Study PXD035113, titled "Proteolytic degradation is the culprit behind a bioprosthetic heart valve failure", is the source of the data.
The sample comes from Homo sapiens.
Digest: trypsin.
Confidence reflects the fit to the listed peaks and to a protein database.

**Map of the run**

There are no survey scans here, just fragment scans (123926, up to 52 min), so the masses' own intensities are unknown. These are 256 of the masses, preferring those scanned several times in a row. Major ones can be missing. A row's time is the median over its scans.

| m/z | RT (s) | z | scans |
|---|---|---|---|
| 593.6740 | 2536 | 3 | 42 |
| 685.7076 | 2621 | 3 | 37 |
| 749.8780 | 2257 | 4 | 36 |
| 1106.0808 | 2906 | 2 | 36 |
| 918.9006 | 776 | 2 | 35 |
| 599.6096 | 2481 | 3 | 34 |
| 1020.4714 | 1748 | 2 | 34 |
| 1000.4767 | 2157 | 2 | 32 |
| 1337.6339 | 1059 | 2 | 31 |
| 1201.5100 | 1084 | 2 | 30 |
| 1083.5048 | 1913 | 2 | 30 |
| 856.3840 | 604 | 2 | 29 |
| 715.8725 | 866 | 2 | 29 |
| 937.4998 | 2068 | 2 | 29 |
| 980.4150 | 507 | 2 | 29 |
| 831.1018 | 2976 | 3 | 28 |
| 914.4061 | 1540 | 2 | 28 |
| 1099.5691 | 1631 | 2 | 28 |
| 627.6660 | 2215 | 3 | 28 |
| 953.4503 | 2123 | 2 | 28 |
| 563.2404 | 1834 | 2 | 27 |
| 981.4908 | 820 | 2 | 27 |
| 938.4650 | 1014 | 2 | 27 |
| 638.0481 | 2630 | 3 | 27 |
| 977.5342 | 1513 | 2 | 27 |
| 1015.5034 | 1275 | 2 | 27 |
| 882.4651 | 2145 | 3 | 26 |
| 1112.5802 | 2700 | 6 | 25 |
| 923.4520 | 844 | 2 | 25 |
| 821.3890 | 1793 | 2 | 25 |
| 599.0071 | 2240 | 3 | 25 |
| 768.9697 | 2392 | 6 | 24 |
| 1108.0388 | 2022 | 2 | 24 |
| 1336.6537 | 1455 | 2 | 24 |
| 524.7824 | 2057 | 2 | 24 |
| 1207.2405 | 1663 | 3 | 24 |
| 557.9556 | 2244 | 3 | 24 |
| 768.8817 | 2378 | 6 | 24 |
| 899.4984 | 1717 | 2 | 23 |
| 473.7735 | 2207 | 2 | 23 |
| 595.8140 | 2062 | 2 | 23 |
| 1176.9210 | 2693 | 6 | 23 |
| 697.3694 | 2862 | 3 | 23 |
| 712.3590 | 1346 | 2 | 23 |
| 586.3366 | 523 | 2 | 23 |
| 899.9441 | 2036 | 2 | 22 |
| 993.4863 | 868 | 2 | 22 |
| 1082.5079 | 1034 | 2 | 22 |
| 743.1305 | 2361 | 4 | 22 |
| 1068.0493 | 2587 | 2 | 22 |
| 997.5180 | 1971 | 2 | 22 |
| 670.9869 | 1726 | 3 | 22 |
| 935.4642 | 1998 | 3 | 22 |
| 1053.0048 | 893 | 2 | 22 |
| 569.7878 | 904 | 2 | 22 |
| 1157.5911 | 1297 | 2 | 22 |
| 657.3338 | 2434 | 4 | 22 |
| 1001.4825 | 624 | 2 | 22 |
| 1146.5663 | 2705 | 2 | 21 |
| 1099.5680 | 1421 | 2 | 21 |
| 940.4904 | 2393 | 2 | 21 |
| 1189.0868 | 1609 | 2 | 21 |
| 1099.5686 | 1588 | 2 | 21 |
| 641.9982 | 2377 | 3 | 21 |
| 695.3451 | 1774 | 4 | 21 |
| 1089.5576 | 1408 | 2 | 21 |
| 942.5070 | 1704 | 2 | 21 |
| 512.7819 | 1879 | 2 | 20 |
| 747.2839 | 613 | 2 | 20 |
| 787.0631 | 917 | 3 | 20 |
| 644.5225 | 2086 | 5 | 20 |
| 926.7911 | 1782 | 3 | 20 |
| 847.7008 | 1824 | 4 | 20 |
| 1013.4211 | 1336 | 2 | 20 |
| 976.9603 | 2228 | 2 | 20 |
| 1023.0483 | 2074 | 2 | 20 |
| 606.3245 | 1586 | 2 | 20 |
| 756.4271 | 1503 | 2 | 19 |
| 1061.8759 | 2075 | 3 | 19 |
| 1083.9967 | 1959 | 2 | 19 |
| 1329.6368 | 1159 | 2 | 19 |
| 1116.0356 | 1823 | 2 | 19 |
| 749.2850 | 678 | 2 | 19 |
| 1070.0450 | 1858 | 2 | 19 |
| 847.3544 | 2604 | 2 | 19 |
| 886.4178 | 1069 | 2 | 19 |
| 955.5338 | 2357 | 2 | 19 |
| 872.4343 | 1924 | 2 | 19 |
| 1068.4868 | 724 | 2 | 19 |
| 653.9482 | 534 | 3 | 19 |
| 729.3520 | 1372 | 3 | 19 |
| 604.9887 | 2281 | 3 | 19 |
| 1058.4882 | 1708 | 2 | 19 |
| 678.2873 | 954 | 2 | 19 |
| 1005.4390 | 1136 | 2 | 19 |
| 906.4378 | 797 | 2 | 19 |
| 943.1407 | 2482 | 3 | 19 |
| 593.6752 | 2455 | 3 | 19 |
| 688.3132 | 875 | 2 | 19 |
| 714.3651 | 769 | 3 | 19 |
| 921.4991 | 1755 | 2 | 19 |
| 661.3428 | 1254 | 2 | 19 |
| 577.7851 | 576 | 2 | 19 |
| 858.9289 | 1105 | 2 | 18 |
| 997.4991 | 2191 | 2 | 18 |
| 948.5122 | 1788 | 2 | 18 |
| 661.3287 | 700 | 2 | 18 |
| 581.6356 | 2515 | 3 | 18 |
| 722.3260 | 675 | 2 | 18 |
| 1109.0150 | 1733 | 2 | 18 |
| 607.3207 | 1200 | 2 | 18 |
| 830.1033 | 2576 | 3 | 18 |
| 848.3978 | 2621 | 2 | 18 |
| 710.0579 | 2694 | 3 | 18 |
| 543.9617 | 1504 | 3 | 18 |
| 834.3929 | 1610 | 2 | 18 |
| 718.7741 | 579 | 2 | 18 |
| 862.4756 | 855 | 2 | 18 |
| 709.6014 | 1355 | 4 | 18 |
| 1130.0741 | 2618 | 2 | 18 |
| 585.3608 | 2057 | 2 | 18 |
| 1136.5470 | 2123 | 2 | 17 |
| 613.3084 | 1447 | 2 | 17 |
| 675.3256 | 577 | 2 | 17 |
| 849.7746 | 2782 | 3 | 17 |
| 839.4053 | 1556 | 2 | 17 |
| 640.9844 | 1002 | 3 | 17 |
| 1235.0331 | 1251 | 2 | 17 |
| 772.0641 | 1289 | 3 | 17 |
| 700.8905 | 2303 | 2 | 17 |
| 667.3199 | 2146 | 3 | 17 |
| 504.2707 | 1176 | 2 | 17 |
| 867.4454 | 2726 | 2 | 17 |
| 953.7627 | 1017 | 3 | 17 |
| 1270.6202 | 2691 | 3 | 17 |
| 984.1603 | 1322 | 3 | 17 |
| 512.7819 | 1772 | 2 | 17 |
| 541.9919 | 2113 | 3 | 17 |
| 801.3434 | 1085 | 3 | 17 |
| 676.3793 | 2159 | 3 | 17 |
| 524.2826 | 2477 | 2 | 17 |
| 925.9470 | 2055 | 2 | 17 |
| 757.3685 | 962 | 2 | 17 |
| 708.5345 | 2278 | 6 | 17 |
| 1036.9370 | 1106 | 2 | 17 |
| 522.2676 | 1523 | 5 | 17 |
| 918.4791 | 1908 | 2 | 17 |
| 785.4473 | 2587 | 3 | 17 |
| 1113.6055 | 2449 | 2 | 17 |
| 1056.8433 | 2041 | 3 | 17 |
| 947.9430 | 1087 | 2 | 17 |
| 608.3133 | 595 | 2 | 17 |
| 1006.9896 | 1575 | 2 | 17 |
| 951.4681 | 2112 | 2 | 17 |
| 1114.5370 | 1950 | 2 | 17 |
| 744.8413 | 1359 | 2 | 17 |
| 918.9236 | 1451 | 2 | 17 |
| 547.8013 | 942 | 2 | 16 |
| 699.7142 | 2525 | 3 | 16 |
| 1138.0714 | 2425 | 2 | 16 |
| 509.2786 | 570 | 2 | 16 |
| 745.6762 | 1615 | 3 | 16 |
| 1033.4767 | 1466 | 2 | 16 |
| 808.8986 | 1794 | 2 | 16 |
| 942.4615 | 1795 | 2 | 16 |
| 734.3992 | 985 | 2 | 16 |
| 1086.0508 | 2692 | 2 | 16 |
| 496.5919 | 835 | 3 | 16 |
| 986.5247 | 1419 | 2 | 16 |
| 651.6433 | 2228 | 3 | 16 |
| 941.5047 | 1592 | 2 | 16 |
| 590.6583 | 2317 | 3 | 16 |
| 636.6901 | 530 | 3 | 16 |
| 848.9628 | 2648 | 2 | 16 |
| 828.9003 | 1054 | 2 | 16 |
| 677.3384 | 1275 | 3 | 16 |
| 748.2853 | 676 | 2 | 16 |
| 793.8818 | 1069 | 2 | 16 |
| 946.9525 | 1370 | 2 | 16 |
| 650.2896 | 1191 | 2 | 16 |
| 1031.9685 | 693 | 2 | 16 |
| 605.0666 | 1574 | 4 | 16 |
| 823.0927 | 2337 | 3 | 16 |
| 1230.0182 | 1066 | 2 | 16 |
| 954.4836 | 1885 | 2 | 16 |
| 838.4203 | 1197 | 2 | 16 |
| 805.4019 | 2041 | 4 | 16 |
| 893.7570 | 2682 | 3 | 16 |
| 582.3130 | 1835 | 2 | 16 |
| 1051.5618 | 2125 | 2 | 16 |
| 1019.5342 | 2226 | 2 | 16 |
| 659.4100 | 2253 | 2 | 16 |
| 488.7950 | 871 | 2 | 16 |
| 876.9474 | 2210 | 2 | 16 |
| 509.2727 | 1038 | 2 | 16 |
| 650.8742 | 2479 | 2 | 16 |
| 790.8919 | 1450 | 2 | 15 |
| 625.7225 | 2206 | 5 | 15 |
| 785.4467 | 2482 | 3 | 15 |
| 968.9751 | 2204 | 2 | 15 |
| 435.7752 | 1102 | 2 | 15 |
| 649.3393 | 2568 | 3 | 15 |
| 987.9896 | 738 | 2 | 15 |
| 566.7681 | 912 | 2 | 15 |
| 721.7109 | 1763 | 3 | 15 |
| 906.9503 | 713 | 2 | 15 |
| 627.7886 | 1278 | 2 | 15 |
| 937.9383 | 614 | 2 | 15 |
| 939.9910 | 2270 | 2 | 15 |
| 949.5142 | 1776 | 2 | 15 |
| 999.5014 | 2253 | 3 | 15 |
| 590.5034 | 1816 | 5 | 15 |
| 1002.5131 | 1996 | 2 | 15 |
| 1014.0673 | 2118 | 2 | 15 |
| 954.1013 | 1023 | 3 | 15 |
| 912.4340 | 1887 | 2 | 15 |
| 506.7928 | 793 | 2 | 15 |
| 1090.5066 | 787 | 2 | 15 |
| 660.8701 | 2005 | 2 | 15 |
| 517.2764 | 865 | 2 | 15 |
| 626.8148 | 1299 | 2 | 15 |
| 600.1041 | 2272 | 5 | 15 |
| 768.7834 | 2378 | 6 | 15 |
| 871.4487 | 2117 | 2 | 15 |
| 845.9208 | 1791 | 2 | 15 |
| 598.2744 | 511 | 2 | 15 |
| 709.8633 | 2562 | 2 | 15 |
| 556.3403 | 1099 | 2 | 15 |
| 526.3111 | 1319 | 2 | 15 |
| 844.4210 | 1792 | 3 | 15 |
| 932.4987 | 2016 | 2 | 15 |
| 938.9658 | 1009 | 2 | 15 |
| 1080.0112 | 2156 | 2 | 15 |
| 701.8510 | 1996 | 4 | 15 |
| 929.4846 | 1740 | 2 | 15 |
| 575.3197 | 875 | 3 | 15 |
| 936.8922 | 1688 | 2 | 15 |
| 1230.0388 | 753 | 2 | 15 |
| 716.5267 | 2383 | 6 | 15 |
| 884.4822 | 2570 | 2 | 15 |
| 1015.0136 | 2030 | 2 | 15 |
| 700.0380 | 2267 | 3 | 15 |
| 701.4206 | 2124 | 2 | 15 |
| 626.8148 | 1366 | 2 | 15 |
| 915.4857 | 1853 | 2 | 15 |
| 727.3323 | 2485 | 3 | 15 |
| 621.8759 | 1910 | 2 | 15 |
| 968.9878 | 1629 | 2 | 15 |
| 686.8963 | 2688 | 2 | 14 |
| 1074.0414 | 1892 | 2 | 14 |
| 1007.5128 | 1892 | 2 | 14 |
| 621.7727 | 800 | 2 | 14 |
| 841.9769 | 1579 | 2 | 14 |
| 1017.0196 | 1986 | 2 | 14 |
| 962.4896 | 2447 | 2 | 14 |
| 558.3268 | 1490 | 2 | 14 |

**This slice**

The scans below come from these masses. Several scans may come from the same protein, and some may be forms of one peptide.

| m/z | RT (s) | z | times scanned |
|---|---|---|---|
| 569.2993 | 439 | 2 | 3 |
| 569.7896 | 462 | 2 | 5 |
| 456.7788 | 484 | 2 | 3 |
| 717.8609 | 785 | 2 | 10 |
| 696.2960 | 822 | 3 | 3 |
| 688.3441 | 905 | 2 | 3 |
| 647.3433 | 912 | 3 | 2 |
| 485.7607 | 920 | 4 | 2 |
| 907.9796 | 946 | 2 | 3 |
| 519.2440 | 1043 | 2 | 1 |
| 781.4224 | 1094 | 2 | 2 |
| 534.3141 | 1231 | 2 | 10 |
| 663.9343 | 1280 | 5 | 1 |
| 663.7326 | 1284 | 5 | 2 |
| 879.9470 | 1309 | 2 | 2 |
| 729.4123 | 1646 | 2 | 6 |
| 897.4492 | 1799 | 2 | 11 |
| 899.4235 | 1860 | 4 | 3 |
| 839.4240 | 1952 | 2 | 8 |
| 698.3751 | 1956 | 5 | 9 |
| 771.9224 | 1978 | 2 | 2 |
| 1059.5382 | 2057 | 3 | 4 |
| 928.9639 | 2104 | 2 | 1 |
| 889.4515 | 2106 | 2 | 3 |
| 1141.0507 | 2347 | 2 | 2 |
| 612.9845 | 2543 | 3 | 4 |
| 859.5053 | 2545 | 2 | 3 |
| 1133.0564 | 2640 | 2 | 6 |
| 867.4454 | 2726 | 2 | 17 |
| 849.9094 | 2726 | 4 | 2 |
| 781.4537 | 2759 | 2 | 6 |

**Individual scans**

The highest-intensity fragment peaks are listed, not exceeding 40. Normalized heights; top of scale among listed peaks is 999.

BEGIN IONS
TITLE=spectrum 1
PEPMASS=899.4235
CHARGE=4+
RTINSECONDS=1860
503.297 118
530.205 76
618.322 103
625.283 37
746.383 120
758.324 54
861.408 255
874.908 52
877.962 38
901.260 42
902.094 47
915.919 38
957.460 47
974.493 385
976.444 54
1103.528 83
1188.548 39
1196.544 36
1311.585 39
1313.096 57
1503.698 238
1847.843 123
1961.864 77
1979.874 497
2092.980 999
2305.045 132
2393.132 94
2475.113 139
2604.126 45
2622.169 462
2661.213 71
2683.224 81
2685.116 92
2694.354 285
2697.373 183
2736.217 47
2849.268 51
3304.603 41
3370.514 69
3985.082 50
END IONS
Fragment ions: 503.297 is y4, 618.322 is y5 +D, 746.383 is y6 +Q, 861.408 is y7 +D, 974.493 is y8 +I, 1103.528 is y9 +E, 1503.698 is y13, 1847.843 is b16, 2849.268 is b25, 957.460 is y8-NH3, 915.919 is b16-NH3++, 1961.864 is b17-NH3, 2475.113 is b22-NH3, 2604.126 is b23-NH3
Match: DIASTPHELYRNDYATMLPDSTEIDQDTINR
How sure: high
Protein: Collagen alpha-2(VI) chain (COL6A2, P12110)

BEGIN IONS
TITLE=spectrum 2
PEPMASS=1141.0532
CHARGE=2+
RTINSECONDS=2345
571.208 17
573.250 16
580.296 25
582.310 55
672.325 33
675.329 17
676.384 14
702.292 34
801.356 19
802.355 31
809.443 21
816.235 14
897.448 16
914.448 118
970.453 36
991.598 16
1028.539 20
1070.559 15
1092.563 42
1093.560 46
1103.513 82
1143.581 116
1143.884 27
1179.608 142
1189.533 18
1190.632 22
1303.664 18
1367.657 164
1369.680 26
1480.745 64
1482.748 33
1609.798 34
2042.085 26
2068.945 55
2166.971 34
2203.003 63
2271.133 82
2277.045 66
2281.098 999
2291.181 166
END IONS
Fragment ions: 582.310 is y4, 809.443 is y6 +QV, 1092.563 is y8 +PW, 1179.608 is y9 +S, 1367.657 is y11 +GM, 1480.745 is y12 +I, 1609.798 is y13 +E, 970.453 is y17++, 2068.945 is y18 +E, 672.325 is b7, 801.356 is b8 +E, 914.448 is b9 +I, 1189.533 is b12 +GMS, 1303.664 is y11-CH4SO, 675.329 is y11-H2O++, 2281.098 is precursor, 1093.560 is y8 iso1
Match: IVEGSDAEIGMSPWQVM(ox)LFR
How sure: high
Protein: Prothrombin (F2, P00734)

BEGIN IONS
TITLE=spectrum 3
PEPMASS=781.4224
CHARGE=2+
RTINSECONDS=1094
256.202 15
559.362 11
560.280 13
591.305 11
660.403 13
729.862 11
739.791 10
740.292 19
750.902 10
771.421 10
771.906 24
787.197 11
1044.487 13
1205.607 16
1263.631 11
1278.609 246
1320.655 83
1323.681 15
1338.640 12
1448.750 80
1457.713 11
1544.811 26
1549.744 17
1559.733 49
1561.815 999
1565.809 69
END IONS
Fragment ions: 660.403 is y6, 1263.631 is y11, 1320.655 is y12 +G, 1448.750 is y13 +K, 560.280 is b5
Match: IKGC(cam)TDNLTLTVAR
How sure: high
Protein: PDZ and LIM domain protein 1 (PDLIM1, O00151)

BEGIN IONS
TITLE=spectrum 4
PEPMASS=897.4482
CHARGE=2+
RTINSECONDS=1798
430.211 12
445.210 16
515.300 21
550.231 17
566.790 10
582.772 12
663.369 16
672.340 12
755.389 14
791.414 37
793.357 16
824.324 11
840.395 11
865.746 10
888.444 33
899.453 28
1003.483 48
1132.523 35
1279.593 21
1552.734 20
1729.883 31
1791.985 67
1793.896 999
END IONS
Fragment ions: 793.357 is y6, 1003.483 is y8 +PL, 1132.523 is y9 +E, 1279.593 is y10 +F, 1552.734 is y12 +SW, 515.300 is b4, 791.414 is b6 +FE, 888.444 is b7 +P, 445.210 is y7-NH3++, 1793.896 is precursor
Match: LKSWFEPLVEDM(ox)QR
How sure: high
Protein: Apolipoprotein E (APOE, P02649)

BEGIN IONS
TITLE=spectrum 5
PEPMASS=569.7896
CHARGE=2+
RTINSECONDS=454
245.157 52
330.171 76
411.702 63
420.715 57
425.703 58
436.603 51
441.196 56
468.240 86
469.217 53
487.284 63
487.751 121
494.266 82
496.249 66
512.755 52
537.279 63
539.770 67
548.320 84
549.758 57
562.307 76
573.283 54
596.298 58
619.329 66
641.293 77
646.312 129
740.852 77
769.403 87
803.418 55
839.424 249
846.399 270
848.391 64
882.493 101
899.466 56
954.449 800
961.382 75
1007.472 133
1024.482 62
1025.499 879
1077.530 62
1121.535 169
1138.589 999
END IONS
Fragment ions: 468.240 is y4, 596.298 is y5 +Q, 839.424 is y7 +N(deam)K, 954.449 is y8 +D, 1025.499 is y9 +A, 411.702 is y7-NH3++, 469.217 is y8-NH3++, 1007.472 is y9-H2O
Match: IADN(deam)KQSSFK
How sure: high
Protein: Inter-alpha-trypsin inhibitor heavy chain H1 (ITIH1, P19827)

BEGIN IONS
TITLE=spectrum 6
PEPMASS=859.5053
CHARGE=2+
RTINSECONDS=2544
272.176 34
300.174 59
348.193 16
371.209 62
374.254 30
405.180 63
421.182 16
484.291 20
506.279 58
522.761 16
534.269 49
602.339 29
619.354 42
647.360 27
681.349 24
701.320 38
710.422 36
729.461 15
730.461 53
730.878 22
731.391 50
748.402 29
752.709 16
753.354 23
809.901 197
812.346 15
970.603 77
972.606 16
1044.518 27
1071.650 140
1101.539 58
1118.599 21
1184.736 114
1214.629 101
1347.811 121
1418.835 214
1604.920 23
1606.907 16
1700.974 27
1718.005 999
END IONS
Fragment ions: 374.254 is y3 +AKR, 729.461 is y6 +ELL, 970.603 is y8 +IQ, 1071.650 is y9 +T, 1184.736 is y10 +L, 1347.811 is y11 +Y, 1418.835 is y12 +A, 1604.920 is y13 +W, 300.174 is b2 +LW, 371.209 is b3 +A, 534.269 is b4 +Y, 647.360 is b5 +L, 748.402 is b6 +T, 1118.599 is b9 +IQE, 1214.629 is b10-NH3, 272.176 is a2, 506.279 is a4, 1718.005 is precursor, 348.193 is internal AYL
Match: LWAYLTIQELLAKR
How sure: very high
Protein: Inter-alpha-trypsin inhibitor heavy chain H1 (ITIH1, P19827)

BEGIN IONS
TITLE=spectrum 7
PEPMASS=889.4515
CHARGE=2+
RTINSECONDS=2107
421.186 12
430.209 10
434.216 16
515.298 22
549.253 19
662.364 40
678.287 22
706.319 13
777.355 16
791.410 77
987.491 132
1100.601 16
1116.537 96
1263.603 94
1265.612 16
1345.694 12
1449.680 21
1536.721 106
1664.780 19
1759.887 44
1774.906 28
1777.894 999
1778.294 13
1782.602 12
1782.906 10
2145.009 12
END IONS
Against scan 4, the neutral mass is about 15.99 Da lighter. The peaks in common include that scan's b4 and b6. Moved by the same mass: that scan's y6 to 777.355, y8 to 987.491, y9 to 1116.537, y10 to 1263.603, y12 to 1536.721.
Fragment ions: 434.216 is y3 +MQR, 549.253 is y4 +D, 678.287 is y5 +E, 777.355 is y6 +V, 987.491 is y8 +PL, 1116.537 is y9 +E, 1263.603 is y10 +F, 1449.680 is y11 +W, 1536.721 is y12 +S, 515.298 is b4, 662.364 is b5 +F, 791.410 is b6 +E, 1100.601 is b9 +PLV, 1777.894 is precursor, 421.186 is internal SWF
Match: LKSWFEPLVEDMQR
How sure: very high
Protein: Apolipoprotein E (APOE, P02649)

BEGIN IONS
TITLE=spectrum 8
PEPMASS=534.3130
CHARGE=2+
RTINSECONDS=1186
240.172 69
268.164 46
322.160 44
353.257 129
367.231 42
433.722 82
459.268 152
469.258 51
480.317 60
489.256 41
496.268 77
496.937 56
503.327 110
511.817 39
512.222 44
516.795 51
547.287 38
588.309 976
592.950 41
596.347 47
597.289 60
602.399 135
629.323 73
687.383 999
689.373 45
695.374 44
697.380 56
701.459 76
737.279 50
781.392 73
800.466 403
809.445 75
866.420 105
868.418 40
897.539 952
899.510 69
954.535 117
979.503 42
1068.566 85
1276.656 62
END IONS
Fragment ions: 459.268 is y4, 588.309 is y5 +E, 687.383 is y6 +V, 800.466 is y7 +L, 954.535 is y9 +GP, 268.164 is b3 +LGP, 480.317 is b5 +LV, 469.258 is y9-NH3++, 240.172 is a3, 367.231 is internal GPLV
Match: LGPLVEQGRV
How sure: very high
Protein: Apolipoprotein E (APOE, P02649)

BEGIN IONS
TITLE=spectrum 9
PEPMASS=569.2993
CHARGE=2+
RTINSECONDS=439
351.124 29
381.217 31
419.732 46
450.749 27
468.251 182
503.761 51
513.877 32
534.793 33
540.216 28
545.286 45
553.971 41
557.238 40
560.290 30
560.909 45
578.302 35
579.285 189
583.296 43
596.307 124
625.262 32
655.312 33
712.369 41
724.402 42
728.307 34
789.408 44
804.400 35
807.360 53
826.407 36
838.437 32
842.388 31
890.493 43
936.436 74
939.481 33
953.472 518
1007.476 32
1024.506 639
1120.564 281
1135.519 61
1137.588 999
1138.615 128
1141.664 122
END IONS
Compared with scan 5, this peptide measures about 0.98 Da lighter. Shared peaks include scan 5's y4 and y5. Moved by the same mass: that scan's y7 to 838.437, y8 to 953.472, y9 to 1024.506.
Fragment ions: 381.217 is y3 +SFK, 468.251 is y4 +S, 596.307 is y5 +Q, 724.402 is y6 +K, 838.437 is y7 +N, 419.732 is y7++, 953.472 is y8 +D, 1024.506 is y9 +A, 578.302 is y5-H2O, 579.285 is y5-NH3, 936.436 is y8-NH3, 1007.476 is y9-NH3, 503.761 is y9-H2O++, 826.407 is b8-H2O, 560.290 is precursor-H2O++, 1137.588 is precursor
Match: IADNKQSSFK
How sure: very high
Protein: Inter-alpha-trypsin inhibitor heavy chain H1 (ITIH1, P19827)

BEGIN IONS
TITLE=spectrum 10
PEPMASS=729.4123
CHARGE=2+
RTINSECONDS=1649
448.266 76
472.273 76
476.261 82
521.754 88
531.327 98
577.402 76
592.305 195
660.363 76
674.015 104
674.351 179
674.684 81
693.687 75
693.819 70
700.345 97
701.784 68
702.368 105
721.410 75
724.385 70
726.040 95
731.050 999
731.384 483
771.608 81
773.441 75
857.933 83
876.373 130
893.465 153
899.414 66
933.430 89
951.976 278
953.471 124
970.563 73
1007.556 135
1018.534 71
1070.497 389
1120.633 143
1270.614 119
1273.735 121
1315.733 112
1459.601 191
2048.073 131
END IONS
Fragment ions: none made
Match: no peptide assigned

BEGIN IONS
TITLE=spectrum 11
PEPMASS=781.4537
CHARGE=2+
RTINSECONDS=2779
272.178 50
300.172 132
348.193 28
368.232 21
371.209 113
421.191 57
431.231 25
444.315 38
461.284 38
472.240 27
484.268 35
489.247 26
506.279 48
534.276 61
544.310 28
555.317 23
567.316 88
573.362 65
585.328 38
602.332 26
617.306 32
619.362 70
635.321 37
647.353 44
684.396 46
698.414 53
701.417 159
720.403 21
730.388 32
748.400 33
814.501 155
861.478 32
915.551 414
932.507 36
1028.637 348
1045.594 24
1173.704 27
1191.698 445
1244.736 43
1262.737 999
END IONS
Against scan 6, the neutral mass is about 156.10 Da lighter. The peaks in common include that scan's b2, b3, b4, b5 and b6. Moved by the same mass: that scan's y6 to 573.362 (y5 here), y8 to 814.501 (y7 here), y9 to 915.551 (y8 here), y10 to 1028.637 (y9 here), y11 to 1191.698 (y10 here).
Fragment ions: 444.315 is y4, 573.362 is y5 +E, 701.417 is y6 +Q, 814.501 is y7 +I, 915.551 is y8 +T, 1028.637 is y9 +L, 1191.698 is y10 +Y, 1262.737 is y11 +A, 300.172 is b2 +LW, 371.209 is b3 +A, 534.276 is b4 +Y, 647.353 is b5 +L, 748.400 is b6 +T, 861.478 is b7 +I, 684.396 is y6-NH3, 1173.704 is y10-H2O, 1244.736 is y11-H2O, 730.388 is b6-H2O, 272.178 is a2, 506.279 is a4, 619.362 is a5, 720.403 is a6, 348.193 is internal AYL, 472.240 is internal TIQE
Match: LWAYLTIQELLAK
How sure: very high
Protein: Inter-alpha-trypsin inhibitor heavy chain H1 (ITIH1, P19827)

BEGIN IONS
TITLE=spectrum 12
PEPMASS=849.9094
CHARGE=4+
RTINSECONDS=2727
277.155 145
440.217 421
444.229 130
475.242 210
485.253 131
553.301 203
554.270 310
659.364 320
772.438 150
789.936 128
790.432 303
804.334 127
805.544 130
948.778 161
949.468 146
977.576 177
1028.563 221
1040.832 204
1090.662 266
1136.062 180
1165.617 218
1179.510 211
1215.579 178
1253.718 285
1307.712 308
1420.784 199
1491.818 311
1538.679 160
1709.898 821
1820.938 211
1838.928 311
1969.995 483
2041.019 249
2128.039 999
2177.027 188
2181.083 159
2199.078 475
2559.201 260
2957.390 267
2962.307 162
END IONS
Fragment ions: 475.242 is y3 +YHR, 659.364 is y5 +LA, 772.438 is y6 +L, 1028.563 is y9 +NAA, 1165.617 is y10 +H, 1307.712 is y12 +AA, 1420.784 is y13 +I, 1491.818 is y14 +A, 789.936 is y15++ +S, 1709.898 is y16 +M, 1838.928 is y17 +E, 1969.995 is y18 +M, 2041.019 is y19 +A, 2128.039 is y20 +S, 2199.078 is y21 +A, 1215.579 is y23++ +C(cam)A, 2559.201 is y24 +E, 948.778 is y27+++ +N(deam)GI, 2957.390 is y28 +L, 1040.832 is y29+++ +Y, 277.155 is b2 +LY, 440.217 is b3 +Y, 553.301 is b4 +L, 1820.938 is y17-H2O, 2181.083 is y21-H2O, 949.468 is b8-H2O, 485.253 is internal LAYH
Match: LYYLN(deam)GIEC(cam)AASAMEMSAIAAHNAALLAYHR
How sure: high
Protein: Prenylcysteine oxidase 1 (PCYOX1, Q9UHG3)

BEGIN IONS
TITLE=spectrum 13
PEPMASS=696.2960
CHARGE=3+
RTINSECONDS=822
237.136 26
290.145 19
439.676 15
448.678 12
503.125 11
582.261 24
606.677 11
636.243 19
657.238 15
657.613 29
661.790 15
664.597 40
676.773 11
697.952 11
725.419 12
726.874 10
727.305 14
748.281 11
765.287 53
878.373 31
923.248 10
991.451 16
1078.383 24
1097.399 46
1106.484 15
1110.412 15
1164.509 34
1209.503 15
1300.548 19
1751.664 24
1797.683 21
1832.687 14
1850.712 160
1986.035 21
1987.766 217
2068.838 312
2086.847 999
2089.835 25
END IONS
Fragment ions: 661.790 is y11++, 636.243 is b6, 765.287 is b7 +E, 878.373 is b8 +L, 1209.503 is b11 +MEA
Match: SC(cam)SPGFELMEAPGEC(cam)C(cam)KK
How sure: low
Protein: Mucin-2 (MUC2, Q02817), if the peptide is right

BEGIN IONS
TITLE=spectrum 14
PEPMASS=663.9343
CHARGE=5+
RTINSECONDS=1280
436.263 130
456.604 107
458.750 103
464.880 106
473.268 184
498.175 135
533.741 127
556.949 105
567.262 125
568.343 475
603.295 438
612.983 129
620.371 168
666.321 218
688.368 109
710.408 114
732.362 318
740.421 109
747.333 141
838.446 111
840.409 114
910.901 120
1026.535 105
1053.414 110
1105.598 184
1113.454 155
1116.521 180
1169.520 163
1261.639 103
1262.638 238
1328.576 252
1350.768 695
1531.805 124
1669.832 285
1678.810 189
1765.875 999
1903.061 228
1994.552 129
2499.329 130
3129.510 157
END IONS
Fragment ions: 603.295 is y5, 458.750 is y8++ +SLL, 568.343 is b10++, 1350.768 is b12 +SQ, 1026.535 is b18++, 910.901 is y16-NH3++
Match: KGHVLFRPTVSQQQSC(cam)PTC(cam)STSLLN(deam)GHFK
How sure: low
Protein: Inter-alpha-trypsin inhibitor heavy chain H1 (ITIH1, P19827), if the peptide is right

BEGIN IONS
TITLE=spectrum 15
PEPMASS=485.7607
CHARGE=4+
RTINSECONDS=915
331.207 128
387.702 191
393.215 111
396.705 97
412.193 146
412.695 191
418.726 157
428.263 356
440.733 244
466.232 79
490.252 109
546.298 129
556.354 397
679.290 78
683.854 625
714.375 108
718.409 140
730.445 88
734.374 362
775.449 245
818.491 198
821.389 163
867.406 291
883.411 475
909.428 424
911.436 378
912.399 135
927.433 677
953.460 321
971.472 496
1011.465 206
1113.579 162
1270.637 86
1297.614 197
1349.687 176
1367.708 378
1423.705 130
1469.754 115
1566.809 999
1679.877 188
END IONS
Fragment ions: 331.207 is y3 +GVR, 428.263 is y4 +P, 556.354 is y5 +K, 393.215 is y8++ +GGD, 683.854 is y13++, 734.374 is y14++ +T, 1566.809 is y15 +V
Match: YPIVTPRPAC(cam)GGDKPGVR
How sure: high
Protein: Aggrecan core protein (ACAN, P16112)

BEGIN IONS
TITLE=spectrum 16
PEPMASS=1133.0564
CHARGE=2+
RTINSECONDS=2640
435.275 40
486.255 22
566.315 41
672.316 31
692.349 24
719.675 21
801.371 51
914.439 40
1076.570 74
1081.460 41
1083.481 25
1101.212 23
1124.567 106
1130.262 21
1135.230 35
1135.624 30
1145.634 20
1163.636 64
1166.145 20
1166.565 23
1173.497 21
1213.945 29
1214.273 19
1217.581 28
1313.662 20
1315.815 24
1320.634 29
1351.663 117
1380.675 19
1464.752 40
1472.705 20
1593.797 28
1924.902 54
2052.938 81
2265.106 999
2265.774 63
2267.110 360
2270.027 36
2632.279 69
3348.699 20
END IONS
Relative to scan 2, this peptide measures about 15.99 Da lighter. The peaks in common include scan 2's b7, b8 and b9. Moved by the same mass: that scan's y4 to 566.315, y8 to 1076.570, y11 to 1351.663, y12 to 1464.752, y13 to 1593.797.
Fragment ions: 435.275 is y3 +LFR, 566.315 is y4 +M, 1076.570 is y8, 1351.663 is y11 +GMS, 1464.752 is y12 +I, 1593.797 is y13 +E, 2052.938 is y18, 486.255 is b5, 672.316 is b7 +DA, 801.371 is b8 +E, 914.439 is b9 +I, 2265.106 is precursor
Match: IVEGSDAEIGMSPWQVMLFR
How sure: high
Protein: Prothrombin (F2, P00734)

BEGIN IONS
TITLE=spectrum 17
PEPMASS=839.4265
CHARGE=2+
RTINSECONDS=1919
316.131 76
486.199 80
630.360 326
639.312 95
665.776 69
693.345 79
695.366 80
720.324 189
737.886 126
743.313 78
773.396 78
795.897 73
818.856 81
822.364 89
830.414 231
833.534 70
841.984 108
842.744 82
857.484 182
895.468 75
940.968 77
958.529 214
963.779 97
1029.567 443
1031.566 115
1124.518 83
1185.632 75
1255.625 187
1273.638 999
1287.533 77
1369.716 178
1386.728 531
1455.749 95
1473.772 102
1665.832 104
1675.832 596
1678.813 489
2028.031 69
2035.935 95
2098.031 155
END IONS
Fragment ions: 630.360 is y6, 857.484 is y8 +NL, 958.529 is y9 +T, 1029.567 is y10 +A, 1273.638 is y12 +DE, 1386.728 is y13 +L, 1473.772 is y14 +S, 720.324 is b7, 1255.625 is y12-H2O, 1369.716 is y13-NH3, 1455.749 is y14-H2O, 830.414 is precursor-H2O++
Match: GFSLDEATNLN(deam)GGLLR
How sure: low
Protein: Inter-alpha-trypsin inhibitor heavy chain H1 (ITIH1, P19827), if the peptide is right

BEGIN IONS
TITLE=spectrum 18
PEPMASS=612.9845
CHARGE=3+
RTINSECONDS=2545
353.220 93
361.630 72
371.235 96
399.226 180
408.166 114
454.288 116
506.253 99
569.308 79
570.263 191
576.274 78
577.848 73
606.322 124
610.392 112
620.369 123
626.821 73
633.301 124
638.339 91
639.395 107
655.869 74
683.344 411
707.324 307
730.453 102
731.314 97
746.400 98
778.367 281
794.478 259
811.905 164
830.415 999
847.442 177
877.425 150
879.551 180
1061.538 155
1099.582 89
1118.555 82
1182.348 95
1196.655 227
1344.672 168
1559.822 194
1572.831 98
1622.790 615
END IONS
Fragment ions: 576.274 is y4, 707.324 is y5 +M, 778.367 is y6 +A, 877.425 is y7 +V, 1061.538 is y9 +AL, 1118.555 is y10 +G, 1622.790 is y14, 811.905 is y14++, 847.442 is b8, 633.301 is internal PFM(ox)LGA
Match: LTPFM(ox)LGALVAMYEHK
How sure: very high
Protein: Glucose-6-phosphate isomerase (GPI, P06744)

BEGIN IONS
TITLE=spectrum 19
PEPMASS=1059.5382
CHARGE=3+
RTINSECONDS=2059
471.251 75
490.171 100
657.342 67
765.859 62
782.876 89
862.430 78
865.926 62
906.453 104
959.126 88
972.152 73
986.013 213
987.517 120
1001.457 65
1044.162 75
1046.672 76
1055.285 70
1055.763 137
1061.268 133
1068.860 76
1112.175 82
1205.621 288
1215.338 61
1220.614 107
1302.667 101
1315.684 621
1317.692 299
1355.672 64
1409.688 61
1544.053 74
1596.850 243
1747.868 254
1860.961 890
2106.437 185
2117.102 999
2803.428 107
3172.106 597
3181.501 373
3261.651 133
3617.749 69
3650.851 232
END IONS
Fragment ions: 1315.684 is y12, 1596.850 is y15 +PAI, 986.013 is y18++ +PNY, 1205.621 is b11, 1302.667 is b12 +P, 1747.868 is b16, 1860.961 is b17 +I, 865.926 is b16-NH3++
Match: VNSAYQDKVSLPNYPAIPSDATLEVQSLR selected as M+1
How sure: low
Protein: Aggrecan core protein (ACAN, P16112), if the peptide is right

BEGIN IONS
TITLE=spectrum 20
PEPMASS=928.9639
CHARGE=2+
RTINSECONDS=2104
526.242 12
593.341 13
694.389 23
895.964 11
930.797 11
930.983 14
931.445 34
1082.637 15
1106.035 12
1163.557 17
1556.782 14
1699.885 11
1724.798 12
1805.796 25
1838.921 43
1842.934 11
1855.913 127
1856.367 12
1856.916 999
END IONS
Fragment ions: 593.341 is y5, 694.389 is y6 +T, 1082.637 is y9 +KFI, 1856.916 is precursor
Match: (cam)-WGTDEEKFITIFGTR
How sure: very low
Protein: Annexin A5 (ANXA5, P08758), if the peptide is right

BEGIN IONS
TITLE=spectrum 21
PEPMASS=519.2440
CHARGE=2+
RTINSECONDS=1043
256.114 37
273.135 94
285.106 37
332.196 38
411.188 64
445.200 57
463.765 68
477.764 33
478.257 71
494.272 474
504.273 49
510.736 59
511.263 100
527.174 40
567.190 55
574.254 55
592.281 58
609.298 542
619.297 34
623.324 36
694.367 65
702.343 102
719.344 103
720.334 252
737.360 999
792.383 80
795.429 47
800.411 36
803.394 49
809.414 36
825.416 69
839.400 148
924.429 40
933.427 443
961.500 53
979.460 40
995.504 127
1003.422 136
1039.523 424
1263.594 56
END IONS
Fragment ions: 494.272 is y4, 609.298 is y5 +D, 737.360 is y6 +Q, 592.281 is y5-NH3, 719.344 is y6-H2O, 720.334 is y6-NH3, 273.135 is a2, 510.736 is precursor-NH3++
Match: NWQDYGVR
How sure: high
Protein: Marginal zone B- and B1-cell-specific protein (MZB1, Q8WU39)

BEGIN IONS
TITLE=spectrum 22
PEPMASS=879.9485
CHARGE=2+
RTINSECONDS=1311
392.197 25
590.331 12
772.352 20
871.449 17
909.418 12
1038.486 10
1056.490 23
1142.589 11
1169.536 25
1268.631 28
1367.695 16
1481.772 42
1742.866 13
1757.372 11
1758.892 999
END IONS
Fragment ions: 392.197 is y3 +NMK, 590.331 is y5 +VV, 772.352 is b5, 909.418 is b6 +H, 1056.490 is b7 +F, 1268.631 is b9 +LV, 1367.695 is b10 +V, 1481.772 is b11 +N, 1038.486 is b7-H2O, 871.449 is precursor-NH3++, 1758.892 is precursor
Match: YREWHHFLVVNMK
How sure: very high
Protein: Phosphatidylethanolamine-binding protein 1 (PEBP1, P30086)

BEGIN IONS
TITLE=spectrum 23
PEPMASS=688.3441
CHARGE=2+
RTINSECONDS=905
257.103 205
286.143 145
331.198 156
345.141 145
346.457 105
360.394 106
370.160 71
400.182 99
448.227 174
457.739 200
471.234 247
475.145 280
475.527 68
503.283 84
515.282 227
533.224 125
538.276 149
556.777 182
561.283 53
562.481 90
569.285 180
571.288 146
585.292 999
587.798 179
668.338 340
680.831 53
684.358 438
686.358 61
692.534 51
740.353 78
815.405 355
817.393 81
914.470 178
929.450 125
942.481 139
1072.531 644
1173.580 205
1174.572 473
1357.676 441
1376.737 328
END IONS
Fragment ions: 448.227 is y3 +C(cam)LR, 585.292 is y4 +H, 684.358 is y5 +V, 815.405 is y6 +M, 914.470 is y7 +V, 457.739 is y7++, 1072.531 is y9 +SA, 1173.580 is y10 +T, 561.283 is b6, 286.143 is b3-H2O
Match: TTTSAVMVHC(cam)LR
How sure: very high
Protein: Liver carboxylesterase 1 (CES1, P23141)

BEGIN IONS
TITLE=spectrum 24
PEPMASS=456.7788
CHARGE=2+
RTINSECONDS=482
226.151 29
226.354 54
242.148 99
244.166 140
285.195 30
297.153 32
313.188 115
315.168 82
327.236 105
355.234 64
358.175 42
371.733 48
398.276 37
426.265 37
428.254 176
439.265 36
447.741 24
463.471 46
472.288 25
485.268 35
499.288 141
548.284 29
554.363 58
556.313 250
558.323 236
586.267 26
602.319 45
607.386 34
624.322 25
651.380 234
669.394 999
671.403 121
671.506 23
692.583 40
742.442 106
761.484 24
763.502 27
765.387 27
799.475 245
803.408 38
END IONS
Fragment ions: 244.166 is y2 +PK, 558.323 is y5 +AKD, 671.403 is y6 +I, 742.442 is y7 +A, 371.733 is y7++, 799.475 is y8 +G, 242.148 is b3 +LGA, 355.234 is b4 +I, 426.265 is b5 +A, 554.363 is b6 +K, 669.394 is b7 +D, 651.380 is b7-H2O, 327.236 is a4, 398.276 is a5, 313.188 is internal GAIA, 315.168 is internal AKD
Match: LGAIAKDPK
How sure: very high
Protein: Collagen alpha-2(VI) chain (COL6A2, P12110)

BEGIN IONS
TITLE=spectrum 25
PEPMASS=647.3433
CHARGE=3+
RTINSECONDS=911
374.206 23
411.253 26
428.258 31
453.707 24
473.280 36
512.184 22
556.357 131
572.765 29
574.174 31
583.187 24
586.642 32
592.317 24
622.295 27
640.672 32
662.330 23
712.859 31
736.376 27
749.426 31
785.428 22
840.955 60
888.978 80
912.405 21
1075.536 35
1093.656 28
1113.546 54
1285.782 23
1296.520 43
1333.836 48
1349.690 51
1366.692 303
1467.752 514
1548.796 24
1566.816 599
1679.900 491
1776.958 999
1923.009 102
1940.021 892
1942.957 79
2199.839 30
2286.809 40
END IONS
Same neutral mass as scan 15, at another charge and at about the same time. Recurring here: that scan's y4, y5 and y15.
Fragment ions: 428.258 is y4, 556.357 is y5 +K, 785.428 is y8 +GGD, 1113.546 is y11 +PAC(cam), 1366.692 is y13 +PR, 1467.752 is y14 +T, 1566.816 is y15 +V, 1679.900 is y16 +I, 1776.958 is y17 +P, 888.978 is y17++, 374.206 is b3 +YPI, 473.280 is b4 +V, 1349.690 is y13-NH3, 1548.796 is y15-H2O, 1940.021 is precursor
Match: YPIVTPRPAC(cam)GGDKPGVR
How sure: very high
Protein: Aggrecan core protein (ACAN, P16112)

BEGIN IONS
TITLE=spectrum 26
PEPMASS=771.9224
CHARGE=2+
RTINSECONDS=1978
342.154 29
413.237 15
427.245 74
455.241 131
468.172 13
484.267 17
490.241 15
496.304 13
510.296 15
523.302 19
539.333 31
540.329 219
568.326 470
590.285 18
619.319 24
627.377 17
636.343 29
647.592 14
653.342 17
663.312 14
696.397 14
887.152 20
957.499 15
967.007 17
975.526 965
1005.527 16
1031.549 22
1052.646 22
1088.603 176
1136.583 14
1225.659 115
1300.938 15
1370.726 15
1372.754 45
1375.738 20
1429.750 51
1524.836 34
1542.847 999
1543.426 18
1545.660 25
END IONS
Fragment ions: 636.343 is y5, 975.526 is y8 +PLE, 1088.603 is y9 +L, 1225.659 is y10 +H, 1372.754 is y11 +F, 1429.750 is y12 +G, 455.241 is b4, 568.326 is b5 +L, 619.319 is y5-NH3, 957.499 is y8-H2O, 427.245 is a4, 540.329 is a5, 1542.847 is precursor, 342.154 is internal GFH, 413.237 is internal LEVA
Match: LGFHLPLEVAYQR
How sure: very high
Protein: Plectin (PLEC, Q15149)

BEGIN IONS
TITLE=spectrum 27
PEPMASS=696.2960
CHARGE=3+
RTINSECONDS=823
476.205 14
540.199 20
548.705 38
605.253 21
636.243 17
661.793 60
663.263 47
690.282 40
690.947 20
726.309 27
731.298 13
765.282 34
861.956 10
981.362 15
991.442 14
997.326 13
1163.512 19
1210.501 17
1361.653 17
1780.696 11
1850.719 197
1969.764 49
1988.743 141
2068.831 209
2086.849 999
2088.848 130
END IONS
Fragment ions: 605.253 is y10++, 661.793 is y11++ +L, 726.309 is y12++ +E, 636.243 is b6, 765.282 is b7 +E, 690.282 is precursor-H2O+++, 2086.849 is precursor
Match: SC(cam)SPGFELMEAPGEC(cam)C(cam)KK
How sure: low
Protein: Mucin-2 (MUC2, Q02817), if the peptide is right

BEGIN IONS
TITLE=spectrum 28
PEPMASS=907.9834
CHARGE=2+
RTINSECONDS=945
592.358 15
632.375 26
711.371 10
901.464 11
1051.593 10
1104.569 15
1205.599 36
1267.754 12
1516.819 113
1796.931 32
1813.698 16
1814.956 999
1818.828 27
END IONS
Fragment ions: 632.375 is y6, 1104.569 is y10, 1205.599 is y11 +T, 1516.819 is y14 +PTI, 1814.956 is precursor
Match: VAQPTITDNKDGTVTVR
How sure: high
Protein: Filamin-A (FLNA, P21333)

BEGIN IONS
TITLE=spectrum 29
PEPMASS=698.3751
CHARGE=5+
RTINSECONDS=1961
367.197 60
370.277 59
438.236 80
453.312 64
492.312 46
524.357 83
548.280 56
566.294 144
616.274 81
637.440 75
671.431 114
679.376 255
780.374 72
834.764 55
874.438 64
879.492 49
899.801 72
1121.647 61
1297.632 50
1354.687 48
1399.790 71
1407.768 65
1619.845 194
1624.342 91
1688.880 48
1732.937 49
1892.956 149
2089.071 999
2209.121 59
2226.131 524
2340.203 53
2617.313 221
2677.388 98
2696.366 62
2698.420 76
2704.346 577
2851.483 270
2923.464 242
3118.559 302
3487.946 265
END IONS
Fragment ions: 367.197 is y3 +GYK, 438.236 is y4 +A, 566.294 is y5 +Q, 679.376 is y6 +L, 879.492 is y8 +SL, 1407.768 is y13, 1619.845 is y15 +PD, 1732.937 is y16 +L, 1892.956 is y17 +C(cam), 2089.071 is y19 +PV, 2226.131 is y20 +H, 834.764 is y22+++ +YI, 2617.313 is y23 +D, 2704.346 is y24 +S, 3118.559 is y28, 370.277 is b3 +LKK, 637.440 is b6 +PVA, 1399.790 is b12, 2696.366 is b24, 2209.121 is y20-NH3
Match: LKKPVAFSDYIHPVC(cam)LPDRETAASLLQAGYK
How sure: very high
Protein: Prothrombin (F2, P00734)

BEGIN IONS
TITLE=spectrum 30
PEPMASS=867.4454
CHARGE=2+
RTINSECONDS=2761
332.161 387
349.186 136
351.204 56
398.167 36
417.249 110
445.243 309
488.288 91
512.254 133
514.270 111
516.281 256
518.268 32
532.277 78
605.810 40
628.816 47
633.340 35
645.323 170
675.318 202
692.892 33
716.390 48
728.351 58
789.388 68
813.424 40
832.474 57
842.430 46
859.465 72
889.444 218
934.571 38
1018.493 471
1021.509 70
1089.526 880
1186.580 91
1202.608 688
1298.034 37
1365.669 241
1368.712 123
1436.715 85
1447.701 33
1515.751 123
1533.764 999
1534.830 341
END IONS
Fragment ions: 349.186 is y3 +AMK, 512.254 is y4 +Y, 675.318 is y5 +Y, 889.444 is y7 +TL, 1018.493 is y8 +E, 1089.526 is y9 +A, 1202.608 is y10 +L, 1365.669 is y11 +Y, 1436.715 is y12 +A, 1533.764 is y13 +P, 532.277 is b5, 716.390 is b7 +LA, 332.161 is y3-NH3, 1515.751 is y13-H2O, 351.204 is b4-H2O, 514.270 is b5-H2O, 398.167 is internal YYA, 445.243 is internal IPAY, 516.281 is internal PAYLA, 645.323 is internal PAYLAE
Match: SIPAYLAETLYYAMK
How sure: very high
Protein: Annexin A5 (ANXA5, P08758)

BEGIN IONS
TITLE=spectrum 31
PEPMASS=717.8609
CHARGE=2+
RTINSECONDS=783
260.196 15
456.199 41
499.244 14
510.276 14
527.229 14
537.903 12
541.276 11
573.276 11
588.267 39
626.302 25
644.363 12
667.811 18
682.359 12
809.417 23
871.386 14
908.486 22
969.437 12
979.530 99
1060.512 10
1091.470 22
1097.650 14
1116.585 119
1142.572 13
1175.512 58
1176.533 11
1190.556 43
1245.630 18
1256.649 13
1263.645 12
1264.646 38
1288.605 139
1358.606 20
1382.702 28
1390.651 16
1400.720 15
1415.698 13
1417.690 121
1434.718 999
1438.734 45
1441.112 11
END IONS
Fragment ions: 260.196 is y2 +LK, 809.417 is y6, 908.486 is y7 +V, 979.530 is y8 +A, 1116.585 is y9 +H, 1263.645 is y10 +F, 456.199 is b4, 527.229 is b5 +A, 626.302 is b6 +V, 1060.512 is b9 +YRD, 1175.512 is b10 +D, 588.267 is b10++, 1288.605 is b11 +L, 1245.630 is y10-H2O, 499.244 is a5, 1434.718 is precursor
Match: GNFHAVYRDDLK
How sure: very high
Protein: Protein S100-A8 (S100A8, P05109)

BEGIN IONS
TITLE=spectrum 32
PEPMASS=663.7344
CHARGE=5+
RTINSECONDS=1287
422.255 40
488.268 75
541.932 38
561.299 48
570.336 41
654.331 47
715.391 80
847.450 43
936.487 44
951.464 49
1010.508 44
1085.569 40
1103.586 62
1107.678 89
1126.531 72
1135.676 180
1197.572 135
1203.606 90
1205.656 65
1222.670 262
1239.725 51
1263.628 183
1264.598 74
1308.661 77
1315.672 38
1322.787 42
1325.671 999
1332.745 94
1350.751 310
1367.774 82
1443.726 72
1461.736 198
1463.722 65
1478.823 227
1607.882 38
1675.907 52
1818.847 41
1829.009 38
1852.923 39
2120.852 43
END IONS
Fragment ions: 488.268 is y4, 715.391 is y6 +LN, 1103.586 is y10, 1263.628 is y11 +C(cam), 1461.736 is y13 +PT, 422.255 is b4, 1135.676 is b10, 1350.751 is b12 +SQ, 1478.823 is b13 +Q, 847.450 is b15++ +QS, 1085.569 is y10-H2O, 1443.726 is y13-H2O, 1818.847 is y16-H2O, 1205.656 is b11-NH3, 1332.745 is b12-H2O, 1675.907 is b15-H2O, 1107.678 is a10
Match: KGHVLFRPTVSQQQSC(cam)PTC(cam)STSLLNGHFK
How sure: high
Protein: Inter-alpha-trypsin inhibitor heavy chain H1 (ITIH1, P19827)

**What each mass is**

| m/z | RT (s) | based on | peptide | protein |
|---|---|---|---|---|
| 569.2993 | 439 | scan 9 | IADNKQSSFK | ITIH1 |
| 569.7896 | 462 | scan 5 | IADN(deam)KQSSFK | ITIH1 |
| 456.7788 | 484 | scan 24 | LGAIAKDPK | COL6A2 |
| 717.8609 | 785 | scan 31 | GNFHAVYRDDLK | S100A8 |
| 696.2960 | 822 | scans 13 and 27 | SC(cam)SPGFELMEAPGEC(cam)C(cam)KK (uncertain) | MUC2, if the peptide is right |
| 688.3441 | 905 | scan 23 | TTTSAVMVHC(cam)LR | CES1 |
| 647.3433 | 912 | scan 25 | YPIVTPRPAC(cam)GGDKPGVR | ACAN |
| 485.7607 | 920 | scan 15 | YPIVTPRPAC(cam)GGDKPGVR | ACAN |
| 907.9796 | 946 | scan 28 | VAQPTITDNKDGTVTVR | FLNA |
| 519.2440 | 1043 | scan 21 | NWQDYGVR | MZB1 |
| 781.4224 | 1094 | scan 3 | IKGC(cam)TDNLTLTVAR | PDLIM1 |
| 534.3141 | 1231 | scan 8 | LGPLVEQGRV | APOE |
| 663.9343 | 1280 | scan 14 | KGHVLFRPTVSQQQSC(cam)PTC(cam)STSLLN(deam)GHFK (only a guess) | ITIH1, if the peptide is right |
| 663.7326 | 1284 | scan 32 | KGHVLFRPTVSQQQSC(cam)PTC(cam)STSLLNGHFK | ITIH1 |
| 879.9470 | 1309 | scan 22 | YREWHHFLVVNMK | PEBP1 |
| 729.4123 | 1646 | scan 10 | unknown | - |
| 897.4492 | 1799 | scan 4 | LKSWFEPLVEDM(ox)QR | APOE |
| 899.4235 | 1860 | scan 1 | DIASTPHELYRNDYATMLPDSTEIDQDTINR | COL6A2 |
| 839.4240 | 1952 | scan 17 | GFSLDEATNLN(deam)GGLLR (only a guess) | ITIH1, if the peptide is right |
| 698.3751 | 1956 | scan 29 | LKKPVAFSDYIHPVC(cam)LPDRETAASLLQAGYK | F2 |
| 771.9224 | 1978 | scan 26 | LGFHLPLEVAYQR | PLEC |
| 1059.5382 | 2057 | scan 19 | VNSAYQDKVSLPNYPAIPSDATLEVQSLR selected as M+1 (uncertain) | ACAN, if the peptide is right |
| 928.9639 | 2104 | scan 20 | (cam)-WGTDEEKFITIFGTR (only a guess) | ANXA5, if the peptide is right |
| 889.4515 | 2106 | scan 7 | LKSWFEPLVEDMQR | APOE |
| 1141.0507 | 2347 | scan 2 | IVEGSDAEIGMSPWQVM(ox)LFR | F2 |
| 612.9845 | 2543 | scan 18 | LTPFM(ox)LGALVAMYEHK | GPI |
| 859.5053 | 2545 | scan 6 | LWAYLTIQELLAKR | ITIH1 |
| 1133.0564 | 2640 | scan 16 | IVEGSDAEIGMSPWQVMLFR | F2 |
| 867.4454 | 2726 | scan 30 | SIPAYLAETLYYAMK | ANXA5 |
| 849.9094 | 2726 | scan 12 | LYYLN(deam)GIEC(cam)AASAMEMSAIAAHNAALLAYHR | PCYOX1 |
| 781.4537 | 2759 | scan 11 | LWAYLTIQELLAK | ITIH1 |

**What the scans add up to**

- Scans 1 and 24: 2 peptides of Collagen alpha-2(VI) chain (COL6A2, P12110). These scans cover residues 203-233 and 645-653 of its 1019 residues.
- Scans 2, 16 and 29: 2 peptides of Prothrombin (F2, P00734). These scans cover residues 364-383 and 468-498 of its 622 residues.
- Scans 4, 7 and 8: 2 peptides of Apolipoprotein E (APOE, P02649). These scans cover residues 199-208 and 279-292 of its 317 residues.
- Scans 5, 6, 9, 11 and 32: 4 peptides of Inter-alpha-trypsin inhibitor heavy chain H1 (ITIH1, P19827). These scans cover residues 229-257, 515-524 and 565-578 of its 911 residues. Scans 14 and 17 may belong here too.